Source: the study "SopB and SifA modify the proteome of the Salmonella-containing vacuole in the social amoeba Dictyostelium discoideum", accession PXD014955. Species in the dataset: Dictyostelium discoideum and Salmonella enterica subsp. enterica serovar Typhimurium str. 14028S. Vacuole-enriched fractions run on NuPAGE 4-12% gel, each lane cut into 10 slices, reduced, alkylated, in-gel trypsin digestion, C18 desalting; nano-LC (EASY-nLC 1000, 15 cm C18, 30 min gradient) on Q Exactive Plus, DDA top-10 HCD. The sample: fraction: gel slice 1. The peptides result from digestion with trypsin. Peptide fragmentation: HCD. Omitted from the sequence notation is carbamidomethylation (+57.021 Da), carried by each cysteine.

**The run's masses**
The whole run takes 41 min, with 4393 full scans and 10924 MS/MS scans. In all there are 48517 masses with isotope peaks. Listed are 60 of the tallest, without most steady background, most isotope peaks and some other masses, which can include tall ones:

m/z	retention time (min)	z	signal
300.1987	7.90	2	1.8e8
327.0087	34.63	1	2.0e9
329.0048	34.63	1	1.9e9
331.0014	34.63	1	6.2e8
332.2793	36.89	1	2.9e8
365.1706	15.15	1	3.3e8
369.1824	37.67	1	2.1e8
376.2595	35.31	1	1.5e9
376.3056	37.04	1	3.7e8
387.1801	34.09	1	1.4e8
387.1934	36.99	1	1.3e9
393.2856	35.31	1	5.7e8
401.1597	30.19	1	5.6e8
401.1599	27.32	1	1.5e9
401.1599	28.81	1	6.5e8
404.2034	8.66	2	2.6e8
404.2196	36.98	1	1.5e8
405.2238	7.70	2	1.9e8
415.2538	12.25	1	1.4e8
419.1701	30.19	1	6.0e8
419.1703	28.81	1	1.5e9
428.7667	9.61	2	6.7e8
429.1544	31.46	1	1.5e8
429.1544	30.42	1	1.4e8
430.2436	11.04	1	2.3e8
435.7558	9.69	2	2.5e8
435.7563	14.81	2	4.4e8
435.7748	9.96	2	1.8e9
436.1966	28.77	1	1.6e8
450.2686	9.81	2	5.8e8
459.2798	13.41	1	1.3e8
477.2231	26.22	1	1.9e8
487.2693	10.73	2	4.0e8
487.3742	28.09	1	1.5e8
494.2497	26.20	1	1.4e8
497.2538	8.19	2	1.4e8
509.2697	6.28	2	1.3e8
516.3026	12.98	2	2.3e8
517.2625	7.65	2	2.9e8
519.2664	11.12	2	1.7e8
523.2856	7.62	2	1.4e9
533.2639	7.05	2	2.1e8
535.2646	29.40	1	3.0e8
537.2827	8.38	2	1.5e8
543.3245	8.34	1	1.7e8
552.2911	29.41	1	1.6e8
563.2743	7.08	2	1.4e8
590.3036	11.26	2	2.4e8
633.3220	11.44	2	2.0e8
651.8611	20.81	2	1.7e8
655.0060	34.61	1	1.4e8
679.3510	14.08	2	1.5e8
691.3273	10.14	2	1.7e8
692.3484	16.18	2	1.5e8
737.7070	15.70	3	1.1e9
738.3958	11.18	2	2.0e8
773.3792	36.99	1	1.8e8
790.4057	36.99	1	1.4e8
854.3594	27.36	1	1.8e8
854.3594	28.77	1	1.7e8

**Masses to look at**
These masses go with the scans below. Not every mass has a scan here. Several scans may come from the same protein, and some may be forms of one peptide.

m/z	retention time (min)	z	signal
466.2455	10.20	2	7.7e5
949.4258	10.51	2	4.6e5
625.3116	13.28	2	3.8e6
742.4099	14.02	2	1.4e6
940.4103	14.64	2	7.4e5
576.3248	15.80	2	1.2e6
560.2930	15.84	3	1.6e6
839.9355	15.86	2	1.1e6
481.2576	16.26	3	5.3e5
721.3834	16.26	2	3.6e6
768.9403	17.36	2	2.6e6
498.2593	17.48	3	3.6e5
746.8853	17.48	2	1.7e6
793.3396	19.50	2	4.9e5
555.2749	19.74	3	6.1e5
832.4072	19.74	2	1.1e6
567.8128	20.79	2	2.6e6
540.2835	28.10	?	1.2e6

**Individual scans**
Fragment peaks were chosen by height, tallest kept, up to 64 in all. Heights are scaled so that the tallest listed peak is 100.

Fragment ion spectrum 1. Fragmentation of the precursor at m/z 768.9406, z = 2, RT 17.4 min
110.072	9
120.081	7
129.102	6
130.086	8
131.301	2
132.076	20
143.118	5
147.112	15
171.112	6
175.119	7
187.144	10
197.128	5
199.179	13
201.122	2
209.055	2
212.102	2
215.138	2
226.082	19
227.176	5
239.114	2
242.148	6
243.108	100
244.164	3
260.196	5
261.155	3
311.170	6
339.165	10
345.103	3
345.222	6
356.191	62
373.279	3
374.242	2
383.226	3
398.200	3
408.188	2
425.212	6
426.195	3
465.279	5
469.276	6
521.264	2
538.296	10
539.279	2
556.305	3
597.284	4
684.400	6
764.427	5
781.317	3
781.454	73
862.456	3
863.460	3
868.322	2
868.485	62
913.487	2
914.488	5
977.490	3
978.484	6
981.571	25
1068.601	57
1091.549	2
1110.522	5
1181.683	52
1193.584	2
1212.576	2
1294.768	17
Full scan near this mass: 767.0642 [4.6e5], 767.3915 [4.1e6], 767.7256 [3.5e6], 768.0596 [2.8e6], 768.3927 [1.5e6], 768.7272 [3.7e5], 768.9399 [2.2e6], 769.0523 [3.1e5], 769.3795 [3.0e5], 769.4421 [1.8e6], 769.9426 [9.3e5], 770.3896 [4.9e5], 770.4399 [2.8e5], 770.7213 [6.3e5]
Shortlist:
1. NQILSLSPPLEVAR	very strong
Fragment assignments: 243.108 = b2; 781.454 = y7; 868.485 = y8; 356.191 = b3; 1068.601 = y10; 1181.683 = y11; 981.571 = y9; 226.082 = b2-NH3; 1294.768 = y12; 199.179 = internal IL-CO; 339.165 = b3-NH3; 538.296 = b5-H2O; 175.119 = y1; 345.222 = y3; 171.112 = internal VA; 469.276 = b4; 242.148 = internal QI; 684.400 = y6; 143.118 = internal VA-CO; 764.427 = y7-NH3; 227.176 = internal IL; 556.305 = b5; 201.122 = internal LS; 539.279 = b5-NH3

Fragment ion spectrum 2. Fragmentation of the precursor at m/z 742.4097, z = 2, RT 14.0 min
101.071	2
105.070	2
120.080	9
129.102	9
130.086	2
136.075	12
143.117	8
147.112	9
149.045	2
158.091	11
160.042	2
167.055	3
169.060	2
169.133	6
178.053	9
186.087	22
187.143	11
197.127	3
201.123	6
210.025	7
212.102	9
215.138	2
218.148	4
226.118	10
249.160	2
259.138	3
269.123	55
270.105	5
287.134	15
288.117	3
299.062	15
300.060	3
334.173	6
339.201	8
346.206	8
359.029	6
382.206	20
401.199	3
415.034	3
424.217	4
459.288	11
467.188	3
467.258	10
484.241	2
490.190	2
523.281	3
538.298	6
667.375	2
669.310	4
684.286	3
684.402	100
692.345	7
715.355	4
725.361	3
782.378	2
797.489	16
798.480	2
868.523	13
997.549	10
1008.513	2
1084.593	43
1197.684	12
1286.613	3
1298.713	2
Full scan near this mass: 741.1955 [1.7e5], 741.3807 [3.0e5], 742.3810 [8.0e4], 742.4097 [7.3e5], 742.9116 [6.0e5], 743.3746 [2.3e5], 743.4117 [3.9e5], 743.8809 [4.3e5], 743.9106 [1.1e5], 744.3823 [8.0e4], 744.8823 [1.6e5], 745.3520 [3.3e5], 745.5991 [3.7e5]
Shortlist:
1. NATISEAIPQLQAK	very strong
Fragment assignments: 684.402 = y6; 269.123 = b3-H2O; 1084.593 = y10; 186.087 = b2; 382.206 = b4-H2O; 797.489 = y7; 287.134 = b3; 868.523 = y8; 1197.684 = y11; 187.143 = internal TI-CO; 158.091 = a2; 459.288 = y4; 467.258 = internal PQLQ; 226.118 = internal PQ; 129.102 = y1-H2O; 147.112 = y1; 346.206 = y3; 339.201 = internal IPQ; 201.123 = y2-NH3; 538.298 = internal PQLQA; 270.105 = b3-NH3; 669.310 = b7-H2O; 218.148 = y2; 288.117 = internal SEA; 197.127 = internal TI-H2O; 401.199 = internal ISEA; 259.138 = a3; 667.375 = y6-NH3; 130.086 = y1-NH3; 1298.713 = y12; 101.071 = imm Q; 215.138 = internal TI; 169.060 = b2-NH3

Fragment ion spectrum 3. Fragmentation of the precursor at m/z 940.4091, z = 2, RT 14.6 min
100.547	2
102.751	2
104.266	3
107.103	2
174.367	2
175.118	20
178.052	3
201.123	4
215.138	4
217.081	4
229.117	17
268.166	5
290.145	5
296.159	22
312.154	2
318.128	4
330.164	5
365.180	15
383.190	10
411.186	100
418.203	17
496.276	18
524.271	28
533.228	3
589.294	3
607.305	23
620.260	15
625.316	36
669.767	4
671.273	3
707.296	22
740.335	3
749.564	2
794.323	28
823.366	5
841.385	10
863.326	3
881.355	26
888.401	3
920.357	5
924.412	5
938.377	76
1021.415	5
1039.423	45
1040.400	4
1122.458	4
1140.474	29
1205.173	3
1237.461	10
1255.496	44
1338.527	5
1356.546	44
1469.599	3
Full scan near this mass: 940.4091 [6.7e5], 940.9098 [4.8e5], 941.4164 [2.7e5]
Shortlist:
1. (pyro)-QALDLTDTTGSSSSDQDR	very strong
Fragment assignments: 411.186 = b4; 938.377 = y9; 1039.423 = y10; 1255.496 = y12; 1356.546 = y13; 625.316 = b6; 1140.474 = y11; 794.323 = y7; 524.271 = b5; 881.355 = y8; 607.305 = b6-H2O; 707.296 = y6; 296.159 = b3; 175.118 = y1; 496.276 = a5; 229.117 = internal LD; 418.203 = y3; 620.260 = y5; 841.385 = b8; 383.190 = a4; 1338.527 = y13-H2O; 290.145 = y2; 268.166 = a3; 330.164 = internal DLT; 1021.415 = y10-H2O; 217.081 = internal TD; 201.123 = internal LD-CO; 669.767 = y13-H2O++; 215.138 = internal LT; 1122.458 = y11-H2O; 318.128 = internal TDT; 533.228 = y4; 312.154 = internal DLT-H2O

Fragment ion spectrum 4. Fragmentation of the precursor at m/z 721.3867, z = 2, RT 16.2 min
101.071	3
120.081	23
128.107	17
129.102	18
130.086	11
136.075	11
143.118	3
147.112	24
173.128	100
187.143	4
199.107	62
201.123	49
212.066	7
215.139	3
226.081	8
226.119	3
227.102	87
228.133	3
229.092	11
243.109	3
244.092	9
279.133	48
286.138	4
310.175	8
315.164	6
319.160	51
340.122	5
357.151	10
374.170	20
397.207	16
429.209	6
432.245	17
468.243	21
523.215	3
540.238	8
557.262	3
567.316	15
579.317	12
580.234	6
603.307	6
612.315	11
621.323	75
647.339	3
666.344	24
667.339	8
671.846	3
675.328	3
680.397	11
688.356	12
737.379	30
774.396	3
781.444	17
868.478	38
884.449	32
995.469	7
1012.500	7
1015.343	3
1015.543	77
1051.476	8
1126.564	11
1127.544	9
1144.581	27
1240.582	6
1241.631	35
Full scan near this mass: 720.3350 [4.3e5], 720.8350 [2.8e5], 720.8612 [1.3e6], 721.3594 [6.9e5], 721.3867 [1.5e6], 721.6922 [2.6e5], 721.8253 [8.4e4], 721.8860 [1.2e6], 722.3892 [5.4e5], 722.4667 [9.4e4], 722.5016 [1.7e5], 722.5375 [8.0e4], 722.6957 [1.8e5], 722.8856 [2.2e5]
Shortlist:
1. VTPEFSTLVASYK	strong
Fragment assignments: 173.128 = a2; 227.102 = internal PE; 1015.543 = y9; 621.323 = y11++; 199.107 = internal TP; 201.123 = b2; 868.478 = y8; 1241.631 = y11; 1144.581 = y10; 147.112 = y1; 120.081 = imm F; 468.243 = y4; 374.170 = internal PEF; 129.102 = y1-H2O; 781.444 = y7; 397.207 = y3; 567.316 = y5; 612.315 = y11-H2O++; 136.075 = imm Y; 130.086 = y1-NH3; 680.397 = y6; 310.175 = y2; 187.143 = internal TL-CO; 675.328 = internal PEFSTL; 671.846 = y12++; 215.139 = internal TL

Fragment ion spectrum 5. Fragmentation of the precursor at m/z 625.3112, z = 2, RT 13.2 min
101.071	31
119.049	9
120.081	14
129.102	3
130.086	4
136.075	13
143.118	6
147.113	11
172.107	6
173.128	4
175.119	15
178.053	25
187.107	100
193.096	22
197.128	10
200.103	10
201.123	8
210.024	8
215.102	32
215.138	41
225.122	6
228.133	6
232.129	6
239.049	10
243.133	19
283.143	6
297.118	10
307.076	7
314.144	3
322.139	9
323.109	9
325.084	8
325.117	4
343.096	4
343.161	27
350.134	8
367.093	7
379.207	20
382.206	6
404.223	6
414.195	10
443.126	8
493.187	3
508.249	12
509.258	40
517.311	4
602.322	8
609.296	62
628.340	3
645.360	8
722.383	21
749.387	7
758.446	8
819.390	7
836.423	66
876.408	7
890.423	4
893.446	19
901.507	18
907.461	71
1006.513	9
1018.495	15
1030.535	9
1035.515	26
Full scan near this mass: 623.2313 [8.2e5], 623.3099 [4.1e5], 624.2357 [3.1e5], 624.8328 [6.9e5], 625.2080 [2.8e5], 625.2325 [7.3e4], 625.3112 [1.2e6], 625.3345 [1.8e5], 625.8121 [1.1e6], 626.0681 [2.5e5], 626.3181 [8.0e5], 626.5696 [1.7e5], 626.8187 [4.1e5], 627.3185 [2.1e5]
Shortlist:
1. DVQANITEGFR	very strong
Fragment assignments: 187.107 = a2; 907.461 = y8; 836.423 = y7; 609.296 = y5; 215.138 = internal IT; 509.258 = y9-H2O++; 215.102 = b2; 101.071 = imm Q; 343.161 = b3; 1035.515 = y9; 722.383 = y6; 379.207 = y3; 175.119 = y1; 1018.495 = y9-NH3; 120.081 = imm F; 508.249 = y4; 197.128 = internal IT-H2O; 200.103 = internal QA; 414.195 = b4; 819.390 = y7-NH3; 172.107 = internal QA-CO; 228.133 = internal VQ; 314.144 = internal QAN

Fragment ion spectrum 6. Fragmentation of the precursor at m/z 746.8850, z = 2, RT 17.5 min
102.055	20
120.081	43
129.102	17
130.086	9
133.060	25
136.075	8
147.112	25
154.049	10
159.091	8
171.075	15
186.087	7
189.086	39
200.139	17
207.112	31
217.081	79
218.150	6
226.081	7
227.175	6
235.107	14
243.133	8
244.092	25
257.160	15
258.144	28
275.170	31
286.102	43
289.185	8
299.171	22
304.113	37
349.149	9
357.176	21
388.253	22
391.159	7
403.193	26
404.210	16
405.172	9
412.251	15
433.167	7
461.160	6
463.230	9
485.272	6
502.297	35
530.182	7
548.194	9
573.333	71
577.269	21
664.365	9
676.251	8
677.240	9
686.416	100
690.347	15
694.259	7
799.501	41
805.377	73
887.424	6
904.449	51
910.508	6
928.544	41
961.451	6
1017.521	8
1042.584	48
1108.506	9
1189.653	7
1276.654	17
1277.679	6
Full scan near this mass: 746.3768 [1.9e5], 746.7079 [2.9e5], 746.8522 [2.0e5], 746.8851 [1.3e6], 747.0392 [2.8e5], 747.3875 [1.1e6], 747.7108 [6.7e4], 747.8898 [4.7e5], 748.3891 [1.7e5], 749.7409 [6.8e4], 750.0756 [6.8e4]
Shortlist:
1. SESFNEIIANIQK	very strong
Fragment assignments: 686.416 = y6; 217.081 = b2; 573.333 = y5; 1042.584 = y9; 120.081 = imm F; 286.102 = b3-H2O; 928.544 = y8; 799.501 = y7; 189.086 = a2; 304.113 = b3; 502.297 = y4; 207.112 = internal SF-CO; 275.170 = y2; 258.144 = y2-NH3; 244.092 = internal NE; 147.112 = y1; 388.253 = y3; 299.171 = internal IAN; 357.176 = internal NEI; 102.055 = imm E; 129.102 = y1-H2O; 412.251 = internal IIAN; 257.160 = y2-H2O; 235.107 = internal SF; 548.194 = b5-NH3; 349.149 = internal SFN; 677.240 = b6-NH3; 130.086 = y1-NH3; 676.251 = b6-H2O; 243.133 = internal EI; 186.087 = internal AN; 433.167 = b4-H2O; 391.159 = internal FNE; 694.259 = b6; 226.081 = internal NE-H2O; 1189.653 = y10; 485.272 = y4-NH3; 227.175 = internal II

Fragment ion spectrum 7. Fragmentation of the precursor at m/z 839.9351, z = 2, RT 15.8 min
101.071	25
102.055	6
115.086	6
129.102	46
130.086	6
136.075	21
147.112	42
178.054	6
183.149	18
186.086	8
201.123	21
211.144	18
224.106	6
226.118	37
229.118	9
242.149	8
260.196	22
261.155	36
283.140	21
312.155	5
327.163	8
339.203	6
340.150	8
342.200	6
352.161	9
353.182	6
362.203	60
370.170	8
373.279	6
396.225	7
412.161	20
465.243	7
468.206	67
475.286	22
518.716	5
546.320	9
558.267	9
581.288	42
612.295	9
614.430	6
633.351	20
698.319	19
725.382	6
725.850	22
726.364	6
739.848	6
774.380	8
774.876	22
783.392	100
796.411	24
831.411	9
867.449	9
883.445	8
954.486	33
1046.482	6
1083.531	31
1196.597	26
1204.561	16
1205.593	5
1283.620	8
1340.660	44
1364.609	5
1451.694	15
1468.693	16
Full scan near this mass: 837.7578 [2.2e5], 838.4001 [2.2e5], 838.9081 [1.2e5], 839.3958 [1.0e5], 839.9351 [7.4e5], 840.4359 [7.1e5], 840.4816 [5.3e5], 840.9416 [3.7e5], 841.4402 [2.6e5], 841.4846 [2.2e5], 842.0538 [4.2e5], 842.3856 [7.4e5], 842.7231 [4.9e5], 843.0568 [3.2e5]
Shortlist:
1. LPQGSLESAYSAITNK	very strong
Fragment assignments: 783.392 = y15++; 362.203 = y3; 129.102 = y1-H2O; 1340.660 = y13; 147.112 = y1; 226.118 = internal PQ; 261.155 = y2; 954.486 = y9; 1083.531 = y10; 1196.597 = y11; 101.071 = imm Q; 796.411 = y7; 774.876 = y15-NH3++; 475.286 = y4; 725.850 = y14-H2O++; 283.140 = internal PQG; 201.123 = internal SL; 136.075 = imm Y; 633.351 = y6; 211.144 = b2; 183.149 = a2; 1204.561 = b12; 1451.694 = y14-NH3; 612.295 = internal PQGSLE; 546.320 = y5; 831.411 = p-NH3++; 867.449 = y8; 774.380 = y15-H2O++; 883.445 = b9; 186.086 = internal QG; 370.170 = internal PQGS; 465.243 = b5-H2O; 396.225 = b4; 130.086 = y1-NH3; 339.203 = b3; 725.382 = b7; 726.364 = y14-NH3++; 102.055 = imm E

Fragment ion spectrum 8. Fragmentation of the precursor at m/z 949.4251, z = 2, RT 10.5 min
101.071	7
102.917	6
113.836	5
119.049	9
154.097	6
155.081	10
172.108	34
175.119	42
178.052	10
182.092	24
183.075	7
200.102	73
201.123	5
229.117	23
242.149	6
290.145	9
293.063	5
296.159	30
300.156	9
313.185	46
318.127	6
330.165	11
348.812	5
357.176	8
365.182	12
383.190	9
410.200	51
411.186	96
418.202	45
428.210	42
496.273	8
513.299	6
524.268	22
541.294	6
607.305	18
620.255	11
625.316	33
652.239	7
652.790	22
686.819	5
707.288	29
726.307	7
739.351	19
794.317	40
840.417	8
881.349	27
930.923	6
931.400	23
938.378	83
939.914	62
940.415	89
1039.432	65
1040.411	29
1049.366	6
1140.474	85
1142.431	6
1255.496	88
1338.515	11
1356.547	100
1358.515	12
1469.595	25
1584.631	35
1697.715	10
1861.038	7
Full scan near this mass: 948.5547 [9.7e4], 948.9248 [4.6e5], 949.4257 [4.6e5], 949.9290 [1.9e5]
Shortlist:
1. QALDLTDTTGSSSSDQDR at M+1	very strong
Fragment assignments: 1356.547 = y13; 411.186 = b4-NH3; 940.415 = p-NH3++; 1255.496 = y12; 1140.474 = y11; 938.378 = y9; 200.102 = b2; 1039.432 = y10; 939.914 = p-H2O++; 410.200 = b4-H2O; 313.185 = b3; 418.202 = y3; 428.210 = b4; 175.119 = y1; 794.317 = y7; 1584.631 = y15; 172.108 = a2; 625.316 = b6-NH3; 296.159 = b3-NH3; 707.288 = y6; 881.349 = y8; 182.092 = b2-H2O; 229.117 = internal LD; 524.268 = b5-NH3; 739.351 = b7-H2O; 620.255 = y5; 1338.515 = y13-H2O; 330.165 = internal DLT; 1697.715 = y16; 300.156 = internal ALD; 290.145 = y2; 840.417 = b8-H2O; 101.071 = a1; 183.075 = b2-NH3; 726.307 = y14-H2O++; 541.294 = b5; 318.127 = internal TDT; 513.299 = a5; 201.123 = internal LD-CO

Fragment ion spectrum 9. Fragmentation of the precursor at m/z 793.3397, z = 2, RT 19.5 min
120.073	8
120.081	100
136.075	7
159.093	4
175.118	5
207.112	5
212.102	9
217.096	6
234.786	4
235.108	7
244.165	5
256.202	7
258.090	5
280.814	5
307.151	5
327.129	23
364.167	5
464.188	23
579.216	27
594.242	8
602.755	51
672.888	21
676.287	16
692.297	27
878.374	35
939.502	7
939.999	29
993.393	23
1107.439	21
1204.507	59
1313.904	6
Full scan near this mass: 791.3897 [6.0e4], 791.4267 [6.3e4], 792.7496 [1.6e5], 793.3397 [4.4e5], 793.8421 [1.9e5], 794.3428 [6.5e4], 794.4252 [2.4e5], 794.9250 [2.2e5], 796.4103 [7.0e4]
Shortlist:
1. FSFPNDWLDCER	very strong
Fragment assignments: 120.081 = imm F; 1204.507 = y9; 602.755 = y9++; 878.374 = y6; 579.216 = y4; 692.297 = y5; 993.393 = y7; 464.188 = y3; 327.129 = internal PND; 1107.439 = y8; 676.287 = y10++; 212.102 = internal PN; 594.242 = y9-NH3++; 235.108 = b2; 217.096 = b2-H2O; 207.112 = a2; 175.118 = y1; 364.167 = b3-H2O; 159.093 = imm W

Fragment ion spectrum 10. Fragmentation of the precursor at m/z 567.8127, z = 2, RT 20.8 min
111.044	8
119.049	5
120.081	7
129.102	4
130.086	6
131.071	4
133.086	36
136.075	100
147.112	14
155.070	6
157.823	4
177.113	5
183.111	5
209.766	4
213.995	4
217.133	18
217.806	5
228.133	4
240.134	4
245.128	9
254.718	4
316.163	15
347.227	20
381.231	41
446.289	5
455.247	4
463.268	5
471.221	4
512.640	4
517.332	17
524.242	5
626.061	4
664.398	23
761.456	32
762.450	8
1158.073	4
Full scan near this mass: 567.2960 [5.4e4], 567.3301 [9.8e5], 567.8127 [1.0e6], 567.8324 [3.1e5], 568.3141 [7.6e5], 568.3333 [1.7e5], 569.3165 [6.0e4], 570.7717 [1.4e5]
Shortlist:
1. (pyro)-QVYPFAVSLK	strong
Fragment assignments: 136.075 = imm Y; 381.231 = y7++; 761.456 = y7; 664.398 = y6; 347.227 = y3; 217.133 = internal PF-CO; 517.332 = y5; 316.163 = internal PFA; 147.112 = y1; 245.128 = internal PF; 120.081 = imm F; 130.086 = y1-NH3; 183.111 = a2; 129.102 = y1-H2O; 471.221 = b4

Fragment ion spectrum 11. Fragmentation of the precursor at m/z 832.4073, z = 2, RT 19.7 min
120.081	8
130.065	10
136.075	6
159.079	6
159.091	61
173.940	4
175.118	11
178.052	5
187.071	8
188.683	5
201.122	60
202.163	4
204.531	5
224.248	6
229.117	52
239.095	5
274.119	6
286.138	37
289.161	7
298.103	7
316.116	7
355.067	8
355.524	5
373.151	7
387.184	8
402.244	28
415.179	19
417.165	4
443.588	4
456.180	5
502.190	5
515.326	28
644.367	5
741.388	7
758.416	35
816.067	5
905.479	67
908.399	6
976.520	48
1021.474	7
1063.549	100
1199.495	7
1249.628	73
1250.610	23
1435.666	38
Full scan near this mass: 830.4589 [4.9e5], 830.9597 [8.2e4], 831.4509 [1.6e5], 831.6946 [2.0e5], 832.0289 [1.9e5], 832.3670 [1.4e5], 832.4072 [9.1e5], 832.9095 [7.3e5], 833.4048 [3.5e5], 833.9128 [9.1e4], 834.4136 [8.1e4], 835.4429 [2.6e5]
Shortlist:
1. VEGEWSAFNEILNR	very strong
Fragment assignments: 1063.549 = y9; 1249.628 = y10; 905.479 = y7; 159.091 = imm W; 201.122 = a2; 229.117 = b2; 976.520 = y8; 286.138 = b3; 758.416 = y6; 402.244 = y3; 515.326 = y4; 415.179 = b4; 175.118 = y1; 387.184 = a4; 187.071 = internal EG; 120.081 = imm F; 289.161 = y2; 741.388 = y6-NH3; 373.151 = internal GEW; 274.119 = internal WS; 644.367 = y5; 502.190 = internal EGEW

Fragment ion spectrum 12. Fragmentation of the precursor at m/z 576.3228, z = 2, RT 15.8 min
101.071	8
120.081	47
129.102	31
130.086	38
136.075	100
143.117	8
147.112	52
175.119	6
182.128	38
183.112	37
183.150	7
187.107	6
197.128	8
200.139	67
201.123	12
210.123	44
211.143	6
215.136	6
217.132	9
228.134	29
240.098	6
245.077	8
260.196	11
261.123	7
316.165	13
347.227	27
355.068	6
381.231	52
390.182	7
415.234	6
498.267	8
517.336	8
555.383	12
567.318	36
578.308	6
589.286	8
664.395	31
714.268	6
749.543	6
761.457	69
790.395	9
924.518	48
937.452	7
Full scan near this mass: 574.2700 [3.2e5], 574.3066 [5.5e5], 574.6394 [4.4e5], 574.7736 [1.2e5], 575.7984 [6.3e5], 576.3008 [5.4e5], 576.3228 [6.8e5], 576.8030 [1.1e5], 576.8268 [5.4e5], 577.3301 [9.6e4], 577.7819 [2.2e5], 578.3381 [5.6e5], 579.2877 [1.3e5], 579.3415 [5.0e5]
Against scan 10, this peptide measures about 17.02 Da heavier. The peaks in common include scan 10's y1, y3, y5, y6, y7 and y7++.
Shortlist:
1. QVYPFAVSLK	strong
Fragment assignments: 136.075 = imm Y; 761.457 = y7; 200.139 = a2; 381.231 = y7++; 147.112 = y1; 924.518 = y8; 120.081 = imm F; 210.123 = b2-H2O; 130.086 = y1-NH3; 183.112 = internal SL-H2O; 567.318 = p-H2O++; 129.102 = y1-H2O; 664.395 = y6; 228.134 = b2; 347.227 = y3; 316.165 = internal PFA; 201.123 = internal SL; 260.196 = y2; 101.071 = a1; 517.336 = y5; 261.123 = internal YP; 415.234 = internal PFAV; 187.107 = internal VS

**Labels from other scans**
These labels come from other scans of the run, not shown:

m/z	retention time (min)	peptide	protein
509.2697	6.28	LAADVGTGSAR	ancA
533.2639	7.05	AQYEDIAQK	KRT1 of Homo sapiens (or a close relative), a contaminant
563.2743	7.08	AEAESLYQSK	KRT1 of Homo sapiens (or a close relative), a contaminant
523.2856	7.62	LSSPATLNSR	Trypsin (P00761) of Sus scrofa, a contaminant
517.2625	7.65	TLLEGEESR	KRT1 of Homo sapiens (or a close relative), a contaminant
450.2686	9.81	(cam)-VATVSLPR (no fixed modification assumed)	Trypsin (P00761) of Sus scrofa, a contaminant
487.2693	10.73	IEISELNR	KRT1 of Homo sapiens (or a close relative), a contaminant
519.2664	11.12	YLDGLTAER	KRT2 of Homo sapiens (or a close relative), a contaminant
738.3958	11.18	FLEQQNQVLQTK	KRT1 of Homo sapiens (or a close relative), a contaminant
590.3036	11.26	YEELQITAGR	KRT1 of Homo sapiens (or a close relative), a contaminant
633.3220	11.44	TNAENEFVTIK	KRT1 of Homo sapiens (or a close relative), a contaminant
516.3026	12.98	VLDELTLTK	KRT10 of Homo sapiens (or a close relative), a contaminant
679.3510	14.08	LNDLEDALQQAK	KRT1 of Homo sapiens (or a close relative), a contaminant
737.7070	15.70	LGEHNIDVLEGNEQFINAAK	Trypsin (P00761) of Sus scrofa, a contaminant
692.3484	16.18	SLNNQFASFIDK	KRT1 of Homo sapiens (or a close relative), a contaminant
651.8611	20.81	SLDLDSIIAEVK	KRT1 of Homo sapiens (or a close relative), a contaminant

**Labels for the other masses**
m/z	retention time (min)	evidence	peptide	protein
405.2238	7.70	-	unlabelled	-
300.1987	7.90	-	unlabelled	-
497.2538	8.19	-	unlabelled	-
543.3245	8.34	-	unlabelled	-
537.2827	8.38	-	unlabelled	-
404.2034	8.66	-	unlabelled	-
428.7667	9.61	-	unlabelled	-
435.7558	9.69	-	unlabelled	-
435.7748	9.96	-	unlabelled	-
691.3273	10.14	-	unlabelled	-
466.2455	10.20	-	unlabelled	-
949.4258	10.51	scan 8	QALDLTDTTGSSSSDQDR at M+1	dhcA
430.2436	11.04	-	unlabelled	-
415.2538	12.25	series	likely an ethoxylated polymer, one of a series 44.026 Da apart in neutral mass	-
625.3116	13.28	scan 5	DVQANITEGFR	dhcA
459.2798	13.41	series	likely an ethoxylated polymer, one of a series 44.026 Da apart in neutral mass	-
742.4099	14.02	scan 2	NATISEAIPQLQAK	dhcA
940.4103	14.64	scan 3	(pyro)-QALDLTDTTGSSSSDQDR	dhcA
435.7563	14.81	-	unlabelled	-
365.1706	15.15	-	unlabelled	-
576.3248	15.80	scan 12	QVYPFAVSLK	dhcA
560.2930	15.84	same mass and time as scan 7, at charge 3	LPQGSLESAYSAITNK	dhcA
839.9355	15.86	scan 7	LPQGSLESAYSAITNK	dhcA
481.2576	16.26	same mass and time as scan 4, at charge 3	VTPEFSTLVASYK	dhcA
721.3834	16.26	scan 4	VTPEFSTLVASYK	dhcA
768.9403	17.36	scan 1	NQILSLSPPLEVAR	dhcA
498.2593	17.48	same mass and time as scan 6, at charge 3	SESFNEIIANIQK	dhcA
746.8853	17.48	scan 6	SESFNEIIANIQK	dhcA
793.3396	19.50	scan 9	FSFPNDWLDCER	dhcA
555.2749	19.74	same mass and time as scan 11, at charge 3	VEGEWSAFNEILNR	dhcA
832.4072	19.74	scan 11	VEGEWSAFNEILNR	dhcA
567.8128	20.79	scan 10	(pyro)-QVYPFAVSLK	dhcA
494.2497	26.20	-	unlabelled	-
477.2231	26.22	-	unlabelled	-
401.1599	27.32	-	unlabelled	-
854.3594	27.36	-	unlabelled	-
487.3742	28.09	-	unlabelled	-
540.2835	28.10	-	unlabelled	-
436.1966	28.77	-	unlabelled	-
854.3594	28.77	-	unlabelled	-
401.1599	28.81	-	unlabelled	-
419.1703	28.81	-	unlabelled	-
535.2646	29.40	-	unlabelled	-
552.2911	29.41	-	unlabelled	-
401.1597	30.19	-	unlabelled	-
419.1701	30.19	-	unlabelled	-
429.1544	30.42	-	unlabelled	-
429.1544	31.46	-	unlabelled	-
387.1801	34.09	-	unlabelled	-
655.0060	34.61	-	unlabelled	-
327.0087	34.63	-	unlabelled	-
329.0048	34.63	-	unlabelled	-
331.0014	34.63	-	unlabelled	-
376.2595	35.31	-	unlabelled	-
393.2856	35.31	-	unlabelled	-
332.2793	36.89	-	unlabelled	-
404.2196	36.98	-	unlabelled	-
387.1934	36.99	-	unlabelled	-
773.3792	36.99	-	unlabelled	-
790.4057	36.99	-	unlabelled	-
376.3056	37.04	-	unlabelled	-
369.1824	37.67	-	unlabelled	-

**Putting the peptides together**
- Scans 1, 2, 3, 4, 5, 6, 7, 8, 9, 10, 11 and 12: 10 peptides of Dynein heavy chain, cytoplasmic (dhcA, P34036). These scans cover residues 808-817, 830-842, 844-854, 905-917, 1031-1044, 1095-1110, 1269-1294, 1296-1309 and 1369-1386 of its 4730 residues.